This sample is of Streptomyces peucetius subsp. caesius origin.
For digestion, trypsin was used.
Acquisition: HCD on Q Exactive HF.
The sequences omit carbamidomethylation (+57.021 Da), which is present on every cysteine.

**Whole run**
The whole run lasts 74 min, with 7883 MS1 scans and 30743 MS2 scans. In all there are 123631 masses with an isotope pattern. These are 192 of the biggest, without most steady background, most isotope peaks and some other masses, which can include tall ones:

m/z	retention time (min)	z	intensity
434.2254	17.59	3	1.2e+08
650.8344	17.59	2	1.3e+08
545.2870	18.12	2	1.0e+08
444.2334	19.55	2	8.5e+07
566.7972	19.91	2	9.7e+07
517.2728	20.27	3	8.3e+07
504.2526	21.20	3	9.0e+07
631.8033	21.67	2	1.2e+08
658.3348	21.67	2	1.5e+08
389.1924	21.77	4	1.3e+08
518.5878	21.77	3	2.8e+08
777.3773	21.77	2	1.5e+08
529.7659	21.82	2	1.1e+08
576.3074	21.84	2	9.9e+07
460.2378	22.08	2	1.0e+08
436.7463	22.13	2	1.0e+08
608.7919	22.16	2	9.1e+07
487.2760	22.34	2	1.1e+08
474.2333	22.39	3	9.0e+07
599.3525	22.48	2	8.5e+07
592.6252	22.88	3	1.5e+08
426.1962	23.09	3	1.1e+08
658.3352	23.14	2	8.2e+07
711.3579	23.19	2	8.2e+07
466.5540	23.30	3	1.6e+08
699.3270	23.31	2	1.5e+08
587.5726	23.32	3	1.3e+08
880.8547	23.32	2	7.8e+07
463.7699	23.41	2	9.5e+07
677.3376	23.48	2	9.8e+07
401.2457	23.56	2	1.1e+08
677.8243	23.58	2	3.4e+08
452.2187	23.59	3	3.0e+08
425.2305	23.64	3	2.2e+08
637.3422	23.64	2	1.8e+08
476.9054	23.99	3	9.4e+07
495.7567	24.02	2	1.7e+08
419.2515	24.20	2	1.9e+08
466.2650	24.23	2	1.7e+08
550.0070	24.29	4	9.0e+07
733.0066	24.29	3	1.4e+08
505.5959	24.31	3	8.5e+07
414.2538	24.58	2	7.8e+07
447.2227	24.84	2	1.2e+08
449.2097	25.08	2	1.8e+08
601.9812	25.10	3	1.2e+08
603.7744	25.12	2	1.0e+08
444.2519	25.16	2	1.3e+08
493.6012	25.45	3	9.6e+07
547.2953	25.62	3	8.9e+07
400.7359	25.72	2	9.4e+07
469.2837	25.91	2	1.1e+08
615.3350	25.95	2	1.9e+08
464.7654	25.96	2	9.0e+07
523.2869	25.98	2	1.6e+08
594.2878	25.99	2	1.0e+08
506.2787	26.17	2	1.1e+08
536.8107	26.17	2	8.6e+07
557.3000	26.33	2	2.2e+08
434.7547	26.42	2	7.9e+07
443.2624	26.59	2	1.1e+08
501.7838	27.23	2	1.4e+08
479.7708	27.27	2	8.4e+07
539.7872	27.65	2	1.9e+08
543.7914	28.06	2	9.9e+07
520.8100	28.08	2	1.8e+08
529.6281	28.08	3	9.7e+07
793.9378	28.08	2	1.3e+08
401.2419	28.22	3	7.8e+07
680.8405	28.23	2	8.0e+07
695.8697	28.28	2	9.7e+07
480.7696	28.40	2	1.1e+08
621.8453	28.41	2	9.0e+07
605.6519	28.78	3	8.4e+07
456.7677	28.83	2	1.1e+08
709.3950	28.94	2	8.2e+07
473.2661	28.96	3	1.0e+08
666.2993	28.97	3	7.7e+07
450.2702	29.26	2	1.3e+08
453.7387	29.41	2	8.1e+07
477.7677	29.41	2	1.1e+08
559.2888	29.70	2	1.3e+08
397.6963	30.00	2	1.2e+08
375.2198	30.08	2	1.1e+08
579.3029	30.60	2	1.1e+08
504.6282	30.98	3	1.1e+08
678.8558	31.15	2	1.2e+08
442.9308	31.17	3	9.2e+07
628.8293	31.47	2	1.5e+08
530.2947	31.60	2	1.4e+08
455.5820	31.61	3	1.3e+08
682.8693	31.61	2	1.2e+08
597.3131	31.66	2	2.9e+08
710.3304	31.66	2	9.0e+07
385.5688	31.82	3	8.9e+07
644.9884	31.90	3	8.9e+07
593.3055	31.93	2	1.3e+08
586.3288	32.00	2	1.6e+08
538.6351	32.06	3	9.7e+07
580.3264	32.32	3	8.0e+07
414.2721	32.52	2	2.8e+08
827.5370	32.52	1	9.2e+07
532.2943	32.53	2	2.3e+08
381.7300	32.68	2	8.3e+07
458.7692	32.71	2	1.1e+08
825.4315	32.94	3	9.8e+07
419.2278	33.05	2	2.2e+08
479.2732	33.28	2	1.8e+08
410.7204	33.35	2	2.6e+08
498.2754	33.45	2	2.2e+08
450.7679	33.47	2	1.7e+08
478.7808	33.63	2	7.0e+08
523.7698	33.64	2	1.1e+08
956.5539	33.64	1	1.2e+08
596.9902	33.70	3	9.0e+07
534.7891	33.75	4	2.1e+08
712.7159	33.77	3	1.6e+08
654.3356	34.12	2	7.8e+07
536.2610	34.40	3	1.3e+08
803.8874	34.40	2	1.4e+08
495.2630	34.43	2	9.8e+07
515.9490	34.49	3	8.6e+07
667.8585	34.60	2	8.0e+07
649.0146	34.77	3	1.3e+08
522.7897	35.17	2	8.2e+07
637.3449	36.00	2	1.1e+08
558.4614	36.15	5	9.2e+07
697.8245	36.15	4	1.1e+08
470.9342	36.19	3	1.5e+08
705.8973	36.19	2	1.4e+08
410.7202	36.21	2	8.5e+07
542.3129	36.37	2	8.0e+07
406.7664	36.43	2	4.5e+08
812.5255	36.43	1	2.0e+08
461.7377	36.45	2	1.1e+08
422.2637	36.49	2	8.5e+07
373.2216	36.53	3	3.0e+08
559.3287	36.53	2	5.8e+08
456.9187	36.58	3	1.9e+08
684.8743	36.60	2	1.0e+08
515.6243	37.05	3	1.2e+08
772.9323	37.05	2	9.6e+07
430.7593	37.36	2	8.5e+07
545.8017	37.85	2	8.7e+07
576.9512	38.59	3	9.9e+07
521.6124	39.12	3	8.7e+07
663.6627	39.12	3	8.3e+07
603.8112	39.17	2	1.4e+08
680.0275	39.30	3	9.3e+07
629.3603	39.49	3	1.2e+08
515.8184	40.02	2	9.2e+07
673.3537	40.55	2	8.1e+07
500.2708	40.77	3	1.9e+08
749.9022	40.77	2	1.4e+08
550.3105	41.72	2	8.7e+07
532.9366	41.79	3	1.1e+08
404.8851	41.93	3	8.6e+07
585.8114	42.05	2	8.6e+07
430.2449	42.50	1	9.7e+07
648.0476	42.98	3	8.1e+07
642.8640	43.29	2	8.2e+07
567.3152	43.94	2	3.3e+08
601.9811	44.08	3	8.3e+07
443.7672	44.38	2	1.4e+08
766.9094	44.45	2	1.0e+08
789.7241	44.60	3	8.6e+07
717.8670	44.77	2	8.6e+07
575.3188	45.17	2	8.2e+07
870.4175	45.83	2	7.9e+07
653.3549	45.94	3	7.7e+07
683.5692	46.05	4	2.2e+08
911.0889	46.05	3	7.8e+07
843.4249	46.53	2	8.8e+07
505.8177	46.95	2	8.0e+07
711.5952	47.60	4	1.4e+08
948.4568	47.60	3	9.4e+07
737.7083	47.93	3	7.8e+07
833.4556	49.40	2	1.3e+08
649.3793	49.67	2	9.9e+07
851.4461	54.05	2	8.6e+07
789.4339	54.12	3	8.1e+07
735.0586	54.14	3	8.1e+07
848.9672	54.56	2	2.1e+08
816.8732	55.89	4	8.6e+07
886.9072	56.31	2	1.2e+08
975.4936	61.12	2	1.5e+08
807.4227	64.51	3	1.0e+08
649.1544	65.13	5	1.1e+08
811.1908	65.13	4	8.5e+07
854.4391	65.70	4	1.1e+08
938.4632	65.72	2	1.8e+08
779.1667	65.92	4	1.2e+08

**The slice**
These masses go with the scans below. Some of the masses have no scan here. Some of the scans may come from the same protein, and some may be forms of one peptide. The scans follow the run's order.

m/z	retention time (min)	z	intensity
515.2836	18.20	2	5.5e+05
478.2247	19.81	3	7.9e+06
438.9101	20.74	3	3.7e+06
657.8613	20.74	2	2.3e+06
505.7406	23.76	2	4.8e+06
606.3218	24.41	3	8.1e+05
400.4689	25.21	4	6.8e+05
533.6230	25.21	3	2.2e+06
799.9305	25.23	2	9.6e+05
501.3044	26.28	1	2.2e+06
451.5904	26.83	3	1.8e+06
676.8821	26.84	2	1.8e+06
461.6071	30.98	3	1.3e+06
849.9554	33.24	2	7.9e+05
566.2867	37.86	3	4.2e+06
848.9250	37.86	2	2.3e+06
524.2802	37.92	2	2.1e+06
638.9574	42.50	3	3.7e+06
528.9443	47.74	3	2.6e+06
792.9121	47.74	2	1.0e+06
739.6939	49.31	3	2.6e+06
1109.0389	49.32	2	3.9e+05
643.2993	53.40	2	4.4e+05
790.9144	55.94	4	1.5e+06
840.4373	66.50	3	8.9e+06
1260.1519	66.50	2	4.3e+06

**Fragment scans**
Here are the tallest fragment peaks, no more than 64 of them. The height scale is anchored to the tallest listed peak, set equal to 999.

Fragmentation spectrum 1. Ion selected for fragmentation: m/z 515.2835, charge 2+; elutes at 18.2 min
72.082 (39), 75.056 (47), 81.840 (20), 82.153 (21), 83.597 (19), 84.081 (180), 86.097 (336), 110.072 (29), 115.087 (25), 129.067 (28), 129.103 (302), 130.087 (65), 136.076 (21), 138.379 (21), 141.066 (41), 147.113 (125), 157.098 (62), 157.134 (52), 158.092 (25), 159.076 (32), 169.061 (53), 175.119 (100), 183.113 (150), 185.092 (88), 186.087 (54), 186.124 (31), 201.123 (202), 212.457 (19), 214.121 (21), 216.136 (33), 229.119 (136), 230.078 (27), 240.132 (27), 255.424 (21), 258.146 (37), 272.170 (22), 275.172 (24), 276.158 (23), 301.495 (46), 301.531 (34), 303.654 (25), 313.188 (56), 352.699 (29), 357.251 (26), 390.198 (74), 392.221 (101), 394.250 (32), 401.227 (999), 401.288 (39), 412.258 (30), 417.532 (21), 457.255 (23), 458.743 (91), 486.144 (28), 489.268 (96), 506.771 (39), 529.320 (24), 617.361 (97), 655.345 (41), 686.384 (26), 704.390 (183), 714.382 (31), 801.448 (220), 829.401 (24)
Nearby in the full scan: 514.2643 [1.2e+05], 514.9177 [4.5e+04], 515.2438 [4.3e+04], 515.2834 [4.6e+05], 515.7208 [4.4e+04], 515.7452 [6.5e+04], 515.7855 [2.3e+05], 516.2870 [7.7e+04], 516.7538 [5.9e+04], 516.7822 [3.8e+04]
First choice: LDPSKVNEK [99%]
Protein: Isoprenyl transferase (OGH68_11390, A0ABY6I7S5)
Peak identities:
imm. V	72.082
imm. K-NH3	84.081
imm. L/I	86.097
y_1-H2O	129.103
y_1-NH3	130.087
y_1	147.113
internal PS-CO	157.098
internal PS	185.092
internal VN-CO	186.124
a_2	201.123
internal VN	214.121
internal SK	216.136
b_2	229.119
y_2-H2O	258.146
y_2	276.158
internal PSK	313.188
y_6++	352.699
y_3	390.198
y_7-H2O++	392.221
y_7++	401.227
internal PSKV	412.258
y_8++	458.743
y_4	489.268
precursor-NH3++	506.771
y_5	617.361
internal PSKVNE	655.345
y_6-H2O	686.384
y_6	704.390
y_7	801.448

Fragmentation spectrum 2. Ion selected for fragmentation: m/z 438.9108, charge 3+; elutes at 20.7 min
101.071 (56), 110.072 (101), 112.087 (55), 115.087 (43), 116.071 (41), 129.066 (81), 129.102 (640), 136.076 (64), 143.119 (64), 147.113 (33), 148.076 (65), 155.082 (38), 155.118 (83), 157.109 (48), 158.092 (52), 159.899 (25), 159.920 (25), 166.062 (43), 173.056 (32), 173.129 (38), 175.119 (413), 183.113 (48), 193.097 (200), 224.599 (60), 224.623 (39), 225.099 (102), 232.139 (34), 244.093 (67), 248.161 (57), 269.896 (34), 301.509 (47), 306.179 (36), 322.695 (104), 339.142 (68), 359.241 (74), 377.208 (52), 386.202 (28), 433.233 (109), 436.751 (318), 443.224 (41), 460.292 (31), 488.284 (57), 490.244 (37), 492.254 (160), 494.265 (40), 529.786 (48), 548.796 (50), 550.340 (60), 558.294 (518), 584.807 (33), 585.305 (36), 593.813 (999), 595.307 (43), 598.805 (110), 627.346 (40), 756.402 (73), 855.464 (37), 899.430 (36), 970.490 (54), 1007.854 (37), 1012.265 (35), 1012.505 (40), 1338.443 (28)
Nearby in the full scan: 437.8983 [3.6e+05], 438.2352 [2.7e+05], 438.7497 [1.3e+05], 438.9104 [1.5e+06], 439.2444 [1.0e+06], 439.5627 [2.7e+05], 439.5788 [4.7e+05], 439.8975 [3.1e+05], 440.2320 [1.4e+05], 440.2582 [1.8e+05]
First choice: KAGADVEREALR [99%]
Peak identities:
internal AG-CO	101.071
imm. R-NH3	112.087
internal AG	129.066
y_1-H2O	157.109
y_1-NH3	158.092
y_1	175.119
b_2-NH3	183.113
internal GAD	244.093
y_5++	322.695
y_3	359.241
precursor-NH3+++	433.233
y_7++	436.751
b_5	443.224
y_4	488.284
y_8++	494.265
y_9++	529.786
y_10++	558.294
y_11-H2O++	584.807
y_11-NH3++	585.305
y_11++	593.813
y_6-NH3	756.402
y_7-NH3	855.464
y_8-NH3	970.490

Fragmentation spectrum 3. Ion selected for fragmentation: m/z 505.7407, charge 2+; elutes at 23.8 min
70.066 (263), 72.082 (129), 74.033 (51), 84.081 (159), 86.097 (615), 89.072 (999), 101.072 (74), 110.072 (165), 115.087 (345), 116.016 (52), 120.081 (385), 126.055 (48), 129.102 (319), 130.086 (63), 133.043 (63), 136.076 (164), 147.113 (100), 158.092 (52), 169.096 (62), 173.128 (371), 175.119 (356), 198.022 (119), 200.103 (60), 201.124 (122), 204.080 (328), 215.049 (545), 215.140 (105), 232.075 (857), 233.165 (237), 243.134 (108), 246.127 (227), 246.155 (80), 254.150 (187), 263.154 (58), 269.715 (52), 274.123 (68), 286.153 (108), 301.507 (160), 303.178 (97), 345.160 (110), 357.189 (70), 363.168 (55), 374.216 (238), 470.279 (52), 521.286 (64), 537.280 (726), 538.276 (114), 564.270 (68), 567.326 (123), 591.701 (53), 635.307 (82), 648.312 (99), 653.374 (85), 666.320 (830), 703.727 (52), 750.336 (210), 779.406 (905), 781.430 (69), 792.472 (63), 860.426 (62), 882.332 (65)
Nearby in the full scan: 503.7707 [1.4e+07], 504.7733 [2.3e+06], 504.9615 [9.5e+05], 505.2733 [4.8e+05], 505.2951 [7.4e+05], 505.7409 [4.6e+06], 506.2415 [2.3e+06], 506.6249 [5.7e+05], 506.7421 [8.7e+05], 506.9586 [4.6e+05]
First choice: ACLEYAQR [99%]
Protein: Isoprenyl transferase (OGH68_11390, A0ABY6I7S5)
Peak identities:
imm. L/I	86.097
imm. Q	101.072
imm. C(cam)	133.043
imm. Y	136.076
y_1-NH3	158.092
y_1	175.119
internal AQ	200.103
a_2	204.080
internal LE-CO	215.140
b_2	232.075
internal LE	243.134
internal CL-CO	246.127
internal CL	274.123
y_2-NH3	286.153
y_2	303.178
b_3	345.160
y_3-NH3	357.189
internal YAQ	363.168
y_3	374.216
y_4	537.280
y_5-H2O	648.312
y_5	666.320
y_6	779.406

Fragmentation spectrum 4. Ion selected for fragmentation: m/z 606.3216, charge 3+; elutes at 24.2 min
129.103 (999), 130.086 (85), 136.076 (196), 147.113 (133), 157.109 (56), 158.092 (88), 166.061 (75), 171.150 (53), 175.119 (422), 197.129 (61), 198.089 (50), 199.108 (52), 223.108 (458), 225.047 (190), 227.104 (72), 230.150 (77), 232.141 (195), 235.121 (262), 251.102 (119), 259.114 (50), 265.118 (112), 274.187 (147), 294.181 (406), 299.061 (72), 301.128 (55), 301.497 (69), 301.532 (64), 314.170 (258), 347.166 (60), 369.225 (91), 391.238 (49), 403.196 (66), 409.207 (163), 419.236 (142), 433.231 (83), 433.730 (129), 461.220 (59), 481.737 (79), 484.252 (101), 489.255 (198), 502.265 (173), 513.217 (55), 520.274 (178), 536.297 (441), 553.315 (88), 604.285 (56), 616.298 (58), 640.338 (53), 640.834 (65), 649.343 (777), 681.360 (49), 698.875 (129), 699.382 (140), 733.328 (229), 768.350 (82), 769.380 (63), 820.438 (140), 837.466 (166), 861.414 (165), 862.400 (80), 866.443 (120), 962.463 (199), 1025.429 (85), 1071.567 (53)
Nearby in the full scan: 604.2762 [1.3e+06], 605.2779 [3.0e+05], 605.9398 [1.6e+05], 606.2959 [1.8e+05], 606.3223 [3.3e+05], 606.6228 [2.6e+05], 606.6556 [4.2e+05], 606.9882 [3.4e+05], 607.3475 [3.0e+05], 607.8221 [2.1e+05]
First choice: EYKVPEPHPSGARPPR [90%]
Protein: Isoprenyl transferase (OGH68_11390, A0ABY6I7S5)
Peak identities:
imm. Y	136.076
y_1-H2O	157.109
y_1-NH3	158.092
y_1	175.119
a_2	265.118
y_3	369.225
b_3-H2O	403.196
y_8++	419.236
b_8-H2O++	481.737
b_4-H2O	502.265
b_4	520.274
y_10++	536.297
y_12-H2O++	640.338
y_12-NH3++	640.834
y_12++	649.343
y_13++	698.875
y_13++ isotope	699.382
y_8-NH3	820.438
y_8	837.466
b_8-H2O	962.463
y_10	1071.567

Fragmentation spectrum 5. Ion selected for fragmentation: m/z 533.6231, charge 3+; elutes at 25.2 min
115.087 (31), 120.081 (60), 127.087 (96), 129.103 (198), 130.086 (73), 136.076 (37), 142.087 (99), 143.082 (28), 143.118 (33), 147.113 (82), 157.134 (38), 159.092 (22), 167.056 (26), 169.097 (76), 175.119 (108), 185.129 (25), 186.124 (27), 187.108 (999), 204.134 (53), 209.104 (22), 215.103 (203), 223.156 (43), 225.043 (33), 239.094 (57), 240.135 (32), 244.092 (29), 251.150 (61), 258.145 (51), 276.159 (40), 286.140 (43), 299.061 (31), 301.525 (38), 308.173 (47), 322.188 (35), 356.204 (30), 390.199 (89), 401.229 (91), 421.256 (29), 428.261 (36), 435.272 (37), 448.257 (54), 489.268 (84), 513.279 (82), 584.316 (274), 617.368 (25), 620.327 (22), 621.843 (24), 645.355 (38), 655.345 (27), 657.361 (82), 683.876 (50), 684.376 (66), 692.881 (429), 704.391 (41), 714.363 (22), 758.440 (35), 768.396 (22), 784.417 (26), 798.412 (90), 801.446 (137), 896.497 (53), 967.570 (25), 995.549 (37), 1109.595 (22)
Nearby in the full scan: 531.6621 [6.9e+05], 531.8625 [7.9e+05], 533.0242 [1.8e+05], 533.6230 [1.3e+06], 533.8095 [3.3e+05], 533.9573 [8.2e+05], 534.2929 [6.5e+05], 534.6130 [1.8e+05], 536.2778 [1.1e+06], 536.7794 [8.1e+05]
Relative to scan 1, the neutral mass is about 569.30 Da heavier. The peaks in common include scan 1's y_1, y_2, y_3, y_4, y_5, y_6, y_7 and y_7++. Moved by the same mass: that scan's b_2 to 798.412 (b_8 here).
First choice: DVAAGRLDPSKVNEK [99%]
Protein: Isoprenyl transferase (OGH68_11390, A0ABY6I7S5)
Peak identities:
internal AA-CO	115.087
y_1-H2O	129.103
y_1-NH3	130.086
internal AA	143.082
y_1	147.113
a_2	187.108
b_2	215.103
internal NE	244.092
a_3	258.145
y_2	276.159
b_3	286.140
internal AAGR	356.204
y_3	390.199
y_7++	401.229
y_4	489.268
y_5	617.368
y_11++	621.843
internal PSKVNE	655.345
y_12++	657.361
y_13-H2O++	683.876
y_13-NH3++	684.376
y_13++	692.881
y_6	704.391
y_7-NH3	784.417
b_8	798.412
y_7	801.446

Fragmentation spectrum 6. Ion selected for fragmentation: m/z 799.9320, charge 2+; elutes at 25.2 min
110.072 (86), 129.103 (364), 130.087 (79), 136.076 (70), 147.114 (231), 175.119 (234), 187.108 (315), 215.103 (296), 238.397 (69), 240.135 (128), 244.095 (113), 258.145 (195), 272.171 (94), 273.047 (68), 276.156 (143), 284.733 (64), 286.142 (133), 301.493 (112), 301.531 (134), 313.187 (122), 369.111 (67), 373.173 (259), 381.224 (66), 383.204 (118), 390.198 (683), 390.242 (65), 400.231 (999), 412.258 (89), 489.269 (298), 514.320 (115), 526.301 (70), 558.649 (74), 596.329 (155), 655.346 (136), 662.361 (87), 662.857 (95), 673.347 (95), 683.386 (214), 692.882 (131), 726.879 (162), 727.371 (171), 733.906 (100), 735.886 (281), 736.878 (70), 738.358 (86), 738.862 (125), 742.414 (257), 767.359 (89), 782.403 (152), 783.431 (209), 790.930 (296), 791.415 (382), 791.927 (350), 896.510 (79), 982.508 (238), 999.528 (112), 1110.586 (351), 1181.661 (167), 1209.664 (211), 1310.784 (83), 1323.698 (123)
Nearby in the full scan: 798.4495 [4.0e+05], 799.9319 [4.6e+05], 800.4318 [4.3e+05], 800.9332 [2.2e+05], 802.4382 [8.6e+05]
The same neutral mass as scan 5, at another charge and at about the same time. Recurring here: scan 5's b_2, b_3, y_1, y_2, y_3, y_4 and y_13++.
First choice: DVAAGRLDPSKVNEK [99%]
Protein: Isoprenyl transferase (OGH68_11390, A0ABY6I7S5)
Peak identities:
y_1-H2O	129.103
y_1-NH3	130.087
y_1	147.114
a_2	187.108
b_2	215.103
internal NE	244.095
a_3	258.145
y_2	276.156
b_3	286.142
internal PSK	313.187
y_3-NH3	373.173
y_3	390.198
internal PSKV	412.258
y_4	489.269
internal PSKVN	526.301
b_12-H2O++	596.329
internal PSKVNE	655.346
b_13++	662.361
b_7	683.386
y_13++	692.882
b_14++	726.879
y_14-NH3++	733.906
y_14++	742.414
y_7-H2O	783.431
precursor-H2O++	790.930
precursor-NH3++	791.415
b_10	982.508
b_11	1110.586
a_12	1181.661
b_12	1209.664
b_13	1323.698

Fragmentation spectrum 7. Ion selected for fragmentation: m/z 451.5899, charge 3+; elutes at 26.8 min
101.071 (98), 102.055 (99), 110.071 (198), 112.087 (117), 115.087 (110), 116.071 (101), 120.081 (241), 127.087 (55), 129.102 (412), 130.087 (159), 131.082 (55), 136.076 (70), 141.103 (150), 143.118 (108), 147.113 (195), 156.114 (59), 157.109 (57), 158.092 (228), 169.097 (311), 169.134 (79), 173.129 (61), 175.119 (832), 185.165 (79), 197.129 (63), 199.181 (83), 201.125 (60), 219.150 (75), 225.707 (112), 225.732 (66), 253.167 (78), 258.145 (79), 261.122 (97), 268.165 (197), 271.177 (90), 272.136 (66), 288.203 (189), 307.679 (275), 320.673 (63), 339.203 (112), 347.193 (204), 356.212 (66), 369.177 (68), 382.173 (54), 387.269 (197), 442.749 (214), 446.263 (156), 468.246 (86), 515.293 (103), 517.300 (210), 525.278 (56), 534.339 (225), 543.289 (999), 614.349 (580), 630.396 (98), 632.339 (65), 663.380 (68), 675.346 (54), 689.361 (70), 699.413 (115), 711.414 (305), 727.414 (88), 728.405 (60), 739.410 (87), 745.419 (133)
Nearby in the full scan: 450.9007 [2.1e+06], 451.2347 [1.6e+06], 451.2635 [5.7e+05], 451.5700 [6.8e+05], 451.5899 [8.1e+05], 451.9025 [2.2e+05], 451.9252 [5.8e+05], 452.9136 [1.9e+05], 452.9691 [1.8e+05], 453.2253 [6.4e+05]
First choice: LRESGPVPAVAEK [99%]
Peak identities:
imm. E	102.055
imm. R-NH3	112.087
b_2-NH3++	127.087
y_1-H2O	129.102
y_1-NH3	130.087
y_1	147.113
b_2-NH3	253.167
y_2-H2O	258.145
internal VPA	268.165
y_6++	307.679
b_6++	320.673
internal PAVA	339.203
y_3	347.193
y_4	446.263
internal PAVAE	468.246
a_5	515.293
y_5	517.300
b_5-H2O	525.278
b_5	543.289
y_6	614.349
a_7	711.414
b_7	739.410

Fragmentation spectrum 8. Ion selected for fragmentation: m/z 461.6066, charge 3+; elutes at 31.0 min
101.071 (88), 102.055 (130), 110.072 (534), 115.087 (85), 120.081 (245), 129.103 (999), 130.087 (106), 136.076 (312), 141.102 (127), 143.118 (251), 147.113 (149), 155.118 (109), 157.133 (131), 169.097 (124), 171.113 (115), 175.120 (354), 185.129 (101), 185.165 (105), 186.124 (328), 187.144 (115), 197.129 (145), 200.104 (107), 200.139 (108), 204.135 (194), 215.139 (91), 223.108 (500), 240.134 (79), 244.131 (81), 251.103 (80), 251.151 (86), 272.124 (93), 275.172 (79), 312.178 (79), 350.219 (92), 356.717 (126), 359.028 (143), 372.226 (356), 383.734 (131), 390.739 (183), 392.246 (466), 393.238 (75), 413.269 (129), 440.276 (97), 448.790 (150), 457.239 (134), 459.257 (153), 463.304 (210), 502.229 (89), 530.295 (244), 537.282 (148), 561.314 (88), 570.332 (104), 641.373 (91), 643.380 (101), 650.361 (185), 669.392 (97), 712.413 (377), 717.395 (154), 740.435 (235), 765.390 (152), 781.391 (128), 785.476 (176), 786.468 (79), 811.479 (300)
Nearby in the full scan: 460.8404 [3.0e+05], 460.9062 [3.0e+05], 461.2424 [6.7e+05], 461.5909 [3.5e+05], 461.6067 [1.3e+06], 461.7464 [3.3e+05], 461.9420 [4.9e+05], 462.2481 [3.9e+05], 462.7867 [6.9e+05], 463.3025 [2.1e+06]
First choice: AVLKADAALASPAGK [99%]
Peak identities:
y_1-H2O	129.103
y_1-NH3	130.087
a_2	143.118
y_1	147.113
b_2	171.113
y_2-H2O	186.124
y_2	204.135
y_3	275.172
y_4	372.226
y_5	459.257
y_6	530.295
y_7	643.380
b_7	669.392
b_8	740.435

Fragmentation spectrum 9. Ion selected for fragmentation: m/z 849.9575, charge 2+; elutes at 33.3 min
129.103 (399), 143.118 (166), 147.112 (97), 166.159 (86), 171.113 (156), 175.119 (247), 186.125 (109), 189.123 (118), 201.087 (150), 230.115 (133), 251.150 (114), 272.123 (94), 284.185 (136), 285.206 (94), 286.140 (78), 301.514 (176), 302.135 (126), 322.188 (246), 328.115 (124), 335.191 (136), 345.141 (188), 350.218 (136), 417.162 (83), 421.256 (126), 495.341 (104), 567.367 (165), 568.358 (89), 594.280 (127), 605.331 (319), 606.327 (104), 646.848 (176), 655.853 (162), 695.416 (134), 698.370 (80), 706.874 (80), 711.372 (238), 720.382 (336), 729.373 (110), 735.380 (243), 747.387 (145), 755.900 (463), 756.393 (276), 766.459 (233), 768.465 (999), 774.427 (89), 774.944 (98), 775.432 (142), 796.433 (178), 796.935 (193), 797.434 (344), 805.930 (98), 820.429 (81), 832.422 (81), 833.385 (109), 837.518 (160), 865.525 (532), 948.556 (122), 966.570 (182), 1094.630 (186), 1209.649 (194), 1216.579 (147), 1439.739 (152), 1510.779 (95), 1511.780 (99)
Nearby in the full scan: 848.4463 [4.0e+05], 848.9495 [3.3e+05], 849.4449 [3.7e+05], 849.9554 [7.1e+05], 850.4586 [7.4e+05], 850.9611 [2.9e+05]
First choice: RKPIAEAVTQDTEAVA [99%]
Peak identities:
y_2-H2O	171.113
y_2	189.123
internal AEA	272.123
b_2	285.206
internal TEA	302.135
internal TQD	345.141
internal DTEA	417.162
b_4	495.341
b_11++	605.331
b_12-H2O++	646.848
b_12++	655.853
b_6	695.416
b_13-H2O++	711.372
b_13++	720.382
b_14-NH3++	747.387
b_14++	755.900
b_7	766.459
b_15-H2O++	796.433
b_15-H2O++ isotope	796.935
b_15-H2O++ 2nd isotope	797.434
b_8	865.525
b_9-H2O	948.556
b_9	966.570
b_10	1094.630
b_11	1209.649
b_13	1439.739
b_14	1510.779
b_14 isotope	1511.780

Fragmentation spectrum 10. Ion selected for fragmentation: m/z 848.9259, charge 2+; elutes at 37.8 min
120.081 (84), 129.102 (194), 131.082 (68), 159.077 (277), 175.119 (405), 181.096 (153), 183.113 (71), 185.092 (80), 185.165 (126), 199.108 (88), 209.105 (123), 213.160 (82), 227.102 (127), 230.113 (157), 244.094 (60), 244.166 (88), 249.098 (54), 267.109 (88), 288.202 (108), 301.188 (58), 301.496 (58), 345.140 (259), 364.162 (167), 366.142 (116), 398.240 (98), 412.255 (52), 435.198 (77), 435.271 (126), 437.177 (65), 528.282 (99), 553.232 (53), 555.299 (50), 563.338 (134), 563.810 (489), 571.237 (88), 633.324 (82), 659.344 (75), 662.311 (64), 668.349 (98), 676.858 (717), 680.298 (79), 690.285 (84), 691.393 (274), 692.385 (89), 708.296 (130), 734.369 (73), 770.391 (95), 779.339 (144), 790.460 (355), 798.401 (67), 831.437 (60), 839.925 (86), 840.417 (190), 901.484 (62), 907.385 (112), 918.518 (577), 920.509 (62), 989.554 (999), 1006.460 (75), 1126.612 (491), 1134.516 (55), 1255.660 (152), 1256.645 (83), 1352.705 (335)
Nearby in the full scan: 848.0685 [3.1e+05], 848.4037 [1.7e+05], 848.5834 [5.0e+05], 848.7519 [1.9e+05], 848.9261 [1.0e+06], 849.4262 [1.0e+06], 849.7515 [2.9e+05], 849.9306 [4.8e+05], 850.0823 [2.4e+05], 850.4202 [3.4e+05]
First choice: TGADPEHAQVQQFLR [99%]
Peak identities:
imm. F	120.081
a_2	131.082
b_2	159.077
y_1	175.119
internal PE-CO	199.108
internal HA	209.105
internal PE	227.102
b_3	230.113
internal GAD	244.094
internal EH-H2O	249.098
internal EH	267.109
y_2	288.202
b_4	345.140
internal PEH	364.162
internal PEHA	435.198
y_3	435.271
b_6-H2O	553.232
y_9-NH3++	555.299
y_4	563.338
y_9++	563.810
b_6	571.237
y_11-NH3++	668.349
y_11++	676.858
a_7	680.298
b_7-H2O	690.285
y_5	691.393
b_7	708.296
y_12++	734.369
b_8	779.339
y_6	790.460
y_14++	798.401
precursor-H2O++	839.925
precursor-NH3++	840.417
y_7-NH3	901.484
b_9	907.385
y_7	918.518
y_8	989.554
b_10	1006.460
y_9	1126.612
b_11	1134.516
y_10	1255.660
y_11	1352.705

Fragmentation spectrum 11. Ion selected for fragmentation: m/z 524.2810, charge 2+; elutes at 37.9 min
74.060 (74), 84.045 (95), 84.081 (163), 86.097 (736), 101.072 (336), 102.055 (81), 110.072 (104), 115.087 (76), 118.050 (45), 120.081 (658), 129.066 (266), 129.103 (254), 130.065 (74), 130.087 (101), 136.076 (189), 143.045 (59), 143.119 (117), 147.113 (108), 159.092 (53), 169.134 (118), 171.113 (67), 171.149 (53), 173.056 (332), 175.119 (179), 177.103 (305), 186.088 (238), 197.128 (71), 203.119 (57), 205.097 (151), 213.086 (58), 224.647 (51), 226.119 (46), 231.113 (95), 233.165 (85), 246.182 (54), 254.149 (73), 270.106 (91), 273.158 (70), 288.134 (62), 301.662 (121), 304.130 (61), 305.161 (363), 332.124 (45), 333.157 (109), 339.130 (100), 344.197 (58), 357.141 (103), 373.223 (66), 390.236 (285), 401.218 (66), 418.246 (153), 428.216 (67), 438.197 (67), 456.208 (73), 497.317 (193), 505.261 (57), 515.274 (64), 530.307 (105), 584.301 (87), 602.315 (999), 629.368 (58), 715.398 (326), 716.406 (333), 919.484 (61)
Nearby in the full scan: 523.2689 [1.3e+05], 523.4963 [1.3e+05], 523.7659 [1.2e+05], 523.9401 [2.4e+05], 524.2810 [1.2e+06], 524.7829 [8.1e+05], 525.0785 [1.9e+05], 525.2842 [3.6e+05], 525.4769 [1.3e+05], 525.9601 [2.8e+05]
First choice: GAGFLPDGSVK [99%]
Peak identities:
imm. K-NH3	84.081
imm. L/I	86.097
a_2	101.072
imm. F	120.081
b_2	129.066
y_1-H2O	129.103
y_1-NH3	130.087
y_1	147.113
internal DG	173.056
internal GF-CO	177.103
b_3	186.088
internal GF	205.097
internal PD	213.086
y_2	246.182
y_6++	301.662
a_4	305.161
b_4	333.157
internal PDGS	357.141
y_4	390.236
internal PDGSV	456.208
y_5	505.261
precursor-H2O++	515.274
y_6-H2O	584.301
y_6	602.315
y_7	715.398
y_9	919.484

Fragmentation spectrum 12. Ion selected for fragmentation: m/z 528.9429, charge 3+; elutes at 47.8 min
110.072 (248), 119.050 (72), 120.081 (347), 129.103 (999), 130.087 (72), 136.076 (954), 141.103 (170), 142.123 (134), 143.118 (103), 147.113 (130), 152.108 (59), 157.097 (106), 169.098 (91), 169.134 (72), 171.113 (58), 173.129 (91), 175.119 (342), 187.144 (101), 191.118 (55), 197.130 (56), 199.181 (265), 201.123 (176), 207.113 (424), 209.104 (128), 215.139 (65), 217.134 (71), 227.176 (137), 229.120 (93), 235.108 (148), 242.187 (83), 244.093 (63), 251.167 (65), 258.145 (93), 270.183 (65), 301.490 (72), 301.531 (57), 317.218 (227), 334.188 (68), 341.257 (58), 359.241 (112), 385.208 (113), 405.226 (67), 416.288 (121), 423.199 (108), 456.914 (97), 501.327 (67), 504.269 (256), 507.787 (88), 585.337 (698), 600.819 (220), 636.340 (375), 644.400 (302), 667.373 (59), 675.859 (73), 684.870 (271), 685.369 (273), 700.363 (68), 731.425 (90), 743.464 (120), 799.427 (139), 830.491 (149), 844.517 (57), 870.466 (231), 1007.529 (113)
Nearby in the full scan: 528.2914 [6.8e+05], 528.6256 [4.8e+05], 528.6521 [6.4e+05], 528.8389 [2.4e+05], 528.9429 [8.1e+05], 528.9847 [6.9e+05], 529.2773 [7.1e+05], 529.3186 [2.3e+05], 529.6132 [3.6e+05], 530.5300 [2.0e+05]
First choice: YAFPVHAVDPEALR [99%]
Peak identities:
imm. H	110.072
imm. F	120.081
imm. Y	136.076
y_1	175.119
a_2	207.113
b_2	235.108
internal PVH	334.188
y_3	359.241
internal PVHA	405.226
internal HAVD	423.199
y_9++	504.269
y_5	585.337
y_12++	675.859
y_6	700.363
y_7	799.427
y_8	870.466
y_9	1007.529
Likely co-fragmented peptide: GVLKVNETVDIVGIK (3+, m/z 528.65): y_1 147.113, b_2 157.097, b_3 270.183, y_3 317.218, y_4 416.288, y_6 644.400, y_7 743.464, y_8 844.517

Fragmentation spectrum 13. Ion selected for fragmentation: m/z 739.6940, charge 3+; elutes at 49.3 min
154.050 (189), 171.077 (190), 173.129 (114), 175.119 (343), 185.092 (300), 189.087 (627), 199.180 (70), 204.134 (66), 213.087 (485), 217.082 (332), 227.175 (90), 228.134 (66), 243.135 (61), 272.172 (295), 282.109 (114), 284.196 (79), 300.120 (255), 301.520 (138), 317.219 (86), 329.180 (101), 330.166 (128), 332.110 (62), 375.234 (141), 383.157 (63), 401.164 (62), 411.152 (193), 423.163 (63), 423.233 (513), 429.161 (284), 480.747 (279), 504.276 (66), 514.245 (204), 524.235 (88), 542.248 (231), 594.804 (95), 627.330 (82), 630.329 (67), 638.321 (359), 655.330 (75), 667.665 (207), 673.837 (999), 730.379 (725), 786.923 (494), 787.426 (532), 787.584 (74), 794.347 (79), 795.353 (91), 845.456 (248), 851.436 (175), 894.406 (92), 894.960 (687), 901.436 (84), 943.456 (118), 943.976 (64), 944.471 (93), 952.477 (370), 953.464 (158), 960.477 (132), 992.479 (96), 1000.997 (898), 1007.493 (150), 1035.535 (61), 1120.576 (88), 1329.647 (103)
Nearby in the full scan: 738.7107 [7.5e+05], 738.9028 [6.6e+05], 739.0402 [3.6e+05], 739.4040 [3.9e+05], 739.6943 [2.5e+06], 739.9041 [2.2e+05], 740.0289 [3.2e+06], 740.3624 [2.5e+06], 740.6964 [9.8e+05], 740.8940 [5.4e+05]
First choice: SEPDSELLASLDDQGRESLR [99%]
Peak identities:
y_1	175.119
internal PD-CO	185.092
a_2	189.087
internal LL-CO	199.180
internal PD	213.087
b_2	217.082
internal LL	227.175
internal EL	243.135
internal PDS-H2O	282.109
internal PDS	300.120
internal SEL	330.166
internal DSE	332.110
y_3	375.234
a_4	401.164
b_4-H2O	411.152
y_7++	423.233
b_4	429.161
y_8++	480.747
y_4	504.276
internal PDSEL	542.248
y_10++	594.804
y_11++	638.321
internal PDSELL	655.330
y_18+++	667.665
y_12++	673.837
y_13++	730.379
y_14++	786.923
y_14++ isotope	787.426
y_7	845.456
y_15++	851.436
y_16++	894.960
y_8-NH3	943.456
y_17++	952.477
y_8	960.477
y_18-NH3++	992.479
y_18++	1000.997
y_12-NH3	1329.647

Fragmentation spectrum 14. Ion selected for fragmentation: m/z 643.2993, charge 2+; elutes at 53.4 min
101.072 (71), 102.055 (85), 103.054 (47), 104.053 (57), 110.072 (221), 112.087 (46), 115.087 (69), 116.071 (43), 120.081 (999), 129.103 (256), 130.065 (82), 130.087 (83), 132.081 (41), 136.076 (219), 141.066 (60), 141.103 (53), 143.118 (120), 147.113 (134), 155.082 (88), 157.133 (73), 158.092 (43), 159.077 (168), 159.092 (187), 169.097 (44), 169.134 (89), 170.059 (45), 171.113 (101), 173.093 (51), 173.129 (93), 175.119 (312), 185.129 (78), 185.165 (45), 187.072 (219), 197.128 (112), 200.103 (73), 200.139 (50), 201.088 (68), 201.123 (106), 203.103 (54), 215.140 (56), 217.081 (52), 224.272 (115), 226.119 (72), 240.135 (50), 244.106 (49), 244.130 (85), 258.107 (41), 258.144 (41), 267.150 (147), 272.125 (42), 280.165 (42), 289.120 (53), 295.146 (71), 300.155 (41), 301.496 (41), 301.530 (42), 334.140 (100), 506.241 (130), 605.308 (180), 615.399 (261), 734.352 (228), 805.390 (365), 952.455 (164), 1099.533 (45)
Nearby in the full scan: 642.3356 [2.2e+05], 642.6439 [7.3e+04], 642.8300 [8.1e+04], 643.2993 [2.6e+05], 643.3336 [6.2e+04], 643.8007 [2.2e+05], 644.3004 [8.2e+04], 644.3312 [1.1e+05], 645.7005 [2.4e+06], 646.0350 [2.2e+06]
First choice: GEFFAEVMAER [99%]
Peak identities:
imm. E	102.055
imm. M	104.053
imm. R-NH3	112.087
imm. F	120.081
y_1-NH3	158.092
a_2	159.077
internal AE-CO	173.093
y_1	175.119
b_2	187.072
internal AE	201.088
internal FF-CO	267.150
internal FF	295.146
internal AEV	300.155
b_3	334.140
y_4	506.241
y_5	605.308
y_6	734.352
y_7	805.390
y_8	952.455
y_9	1099.533

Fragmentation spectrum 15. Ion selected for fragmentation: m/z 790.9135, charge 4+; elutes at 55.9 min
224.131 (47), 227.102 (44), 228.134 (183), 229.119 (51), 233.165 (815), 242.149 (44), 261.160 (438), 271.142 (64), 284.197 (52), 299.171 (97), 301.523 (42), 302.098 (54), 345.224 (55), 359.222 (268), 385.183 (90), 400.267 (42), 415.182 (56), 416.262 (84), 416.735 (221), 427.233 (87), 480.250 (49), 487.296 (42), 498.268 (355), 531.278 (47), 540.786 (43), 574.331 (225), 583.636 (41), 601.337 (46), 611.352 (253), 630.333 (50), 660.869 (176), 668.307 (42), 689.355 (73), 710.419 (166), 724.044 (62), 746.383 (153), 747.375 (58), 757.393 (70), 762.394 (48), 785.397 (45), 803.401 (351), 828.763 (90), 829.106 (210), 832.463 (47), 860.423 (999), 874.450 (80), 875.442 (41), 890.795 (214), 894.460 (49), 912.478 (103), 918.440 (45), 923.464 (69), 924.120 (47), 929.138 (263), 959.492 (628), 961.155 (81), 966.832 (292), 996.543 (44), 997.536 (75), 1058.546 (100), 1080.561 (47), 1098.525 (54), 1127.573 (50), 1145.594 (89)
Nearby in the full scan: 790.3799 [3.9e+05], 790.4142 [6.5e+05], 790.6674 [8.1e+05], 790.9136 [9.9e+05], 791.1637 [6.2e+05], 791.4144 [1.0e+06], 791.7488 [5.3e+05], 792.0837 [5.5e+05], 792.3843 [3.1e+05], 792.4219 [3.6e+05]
First choice: FLLDGELTTAGRHPQSDIFLDDVTVSRR as its M+2 isotope [90%]
Peak identities:
a_2	233.165
b_2	261.160
internal DGE	302.098
y_6++	359.222
internal LDGE	415.182
y_7++	416.735
y_5-NH3	601.337
y_11++	660.869
b_14-NH3++	746.383
y_20+++	757.393
y_22+++	828.763
y_7	832.463
y_15++	874.450
y_24+++	890.795
y_25+++	929.138
y_26+++	966.832

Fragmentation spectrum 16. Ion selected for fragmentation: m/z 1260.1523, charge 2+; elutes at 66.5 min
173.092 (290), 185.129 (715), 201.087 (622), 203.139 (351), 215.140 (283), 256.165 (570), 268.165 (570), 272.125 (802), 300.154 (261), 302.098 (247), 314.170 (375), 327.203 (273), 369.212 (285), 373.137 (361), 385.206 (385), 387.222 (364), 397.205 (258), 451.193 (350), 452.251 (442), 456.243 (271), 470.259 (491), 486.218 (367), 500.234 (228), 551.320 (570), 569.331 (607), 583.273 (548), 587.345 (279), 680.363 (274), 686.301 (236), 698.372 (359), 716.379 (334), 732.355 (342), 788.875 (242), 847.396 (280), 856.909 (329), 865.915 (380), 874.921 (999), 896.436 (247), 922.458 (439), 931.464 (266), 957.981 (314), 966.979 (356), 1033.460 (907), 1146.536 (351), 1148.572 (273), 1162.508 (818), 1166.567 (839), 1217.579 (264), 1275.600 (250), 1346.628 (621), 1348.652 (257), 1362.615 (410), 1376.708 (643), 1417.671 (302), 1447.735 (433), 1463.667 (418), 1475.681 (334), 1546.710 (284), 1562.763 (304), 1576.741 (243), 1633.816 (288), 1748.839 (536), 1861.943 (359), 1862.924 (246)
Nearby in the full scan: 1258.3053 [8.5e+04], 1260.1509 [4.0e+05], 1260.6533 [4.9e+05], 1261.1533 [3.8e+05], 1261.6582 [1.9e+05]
First choice: ATLTTVEPHSEPIADADLAEALAAL [99%]
Peak identities:
b_2	173.092
y_2-H2O	185.129
y_2	203.139
y_3-H2O	256.165
b_3-H2O	268.165
internal AEA	272.125
internal IAD	300.154
internal DAD	302.098
internal LAE	314.170
internal ALAA	327.203
b_4-H2O	369.212
internal ADAD	373.137
internal LAEA	385.206
b_4	387.222
internal EPHS	451.193
b_5-H2O	470.259
b_6-H2O	569.331
internal PIADAD	583.273
b_6	587.345
b_7-H2O	698.372
b_7	716.379
b_17-H2O++	865.915
b_17++	874.921
b_18-H2O++	922.458
b_18++	931.464
b_19-H2O++	957.981
b_19++	966.979
b_11-H2O	1148.572
b_11	1166.567
b_13	1376.708
b_14	1447.735
b_15	1562.763
b_16	1633.816
b_17	1748.839
b_18	1861.943

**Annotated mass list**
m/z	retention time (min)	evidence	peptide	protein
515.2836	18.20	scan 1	LDPSKVNEK	Isoprenyl transferase (A0ABY6I7S5)
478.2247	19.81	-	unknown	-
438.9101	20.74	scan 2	KAGADVEREALR	-
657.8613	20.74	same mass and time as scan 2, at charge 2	KAGADVEREALR	-
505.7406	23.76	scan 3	ACLEYAQR	Isoprenyl transferase (A0ABY6I7S5)
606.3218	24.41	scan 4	EYKVPEPHPSGARPPR	Isoprenyl transferase (A0ABY6I7S5)
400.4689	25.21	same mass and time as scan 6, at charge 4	DVAAGRLDPSKVNEK	Isoprenyl transferase (A0ABY6I7S5)
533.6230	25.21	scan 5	DVAAGRLDPSKVNEK	Isoprenyl transferase (A0ABY6I7S5)
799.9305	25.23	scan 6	DVAAGRLDPSKVNEK	Isoprenyl transferase (A0ABY6I7S5)
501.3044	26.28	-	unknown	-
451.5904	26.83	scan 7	LRESGPVPAVAEK	-
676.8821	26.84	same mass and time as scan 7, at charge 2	LRESGPVPAVAEK	-
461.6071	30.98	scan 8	AVLKADAALASPAGK	-
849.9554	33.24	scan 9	RKPIAEAVTQDTEAVA	-
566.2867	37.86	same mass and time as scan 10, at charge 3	TGADPEHAQVQQFLR	-
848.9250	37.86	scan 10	TGADPEHAQVQQFLR	-
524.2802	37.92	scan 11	GAGFLPDGSVK	-
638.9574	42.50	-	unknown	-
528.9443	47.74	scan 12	YAFPVHAVDPEALR	-
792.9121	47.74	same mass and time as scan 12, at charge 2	YAFPVHAVDPEALR	-
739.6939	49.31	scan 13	SEPDSELLASLDDQGRESLR	-
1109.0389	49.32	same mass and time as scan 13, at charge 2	SEPDSELLASLDDQGRESLR	-
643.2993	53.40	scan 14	GEFFAEVMAER	-
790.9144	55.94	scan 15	FLLDGELTTAGRHPQSDIFLDDVTVSRR as its M+2 isotope	-
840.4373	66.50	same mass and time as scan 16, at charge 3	ATLTTVEPHSEPIADADLAEALAAL	-
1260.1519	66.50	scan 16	ATLTTVEPHSEPIADADLAEALAAL	-

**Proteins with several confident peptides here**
- Scans 1, 3, 4, 5 and 6: 4 peptides of Isoprenyl transferase (OGH68_11390, A0ABY6I7S5). These scans cover residues 13-28, 178-192 and 249-256 of its 281 residues.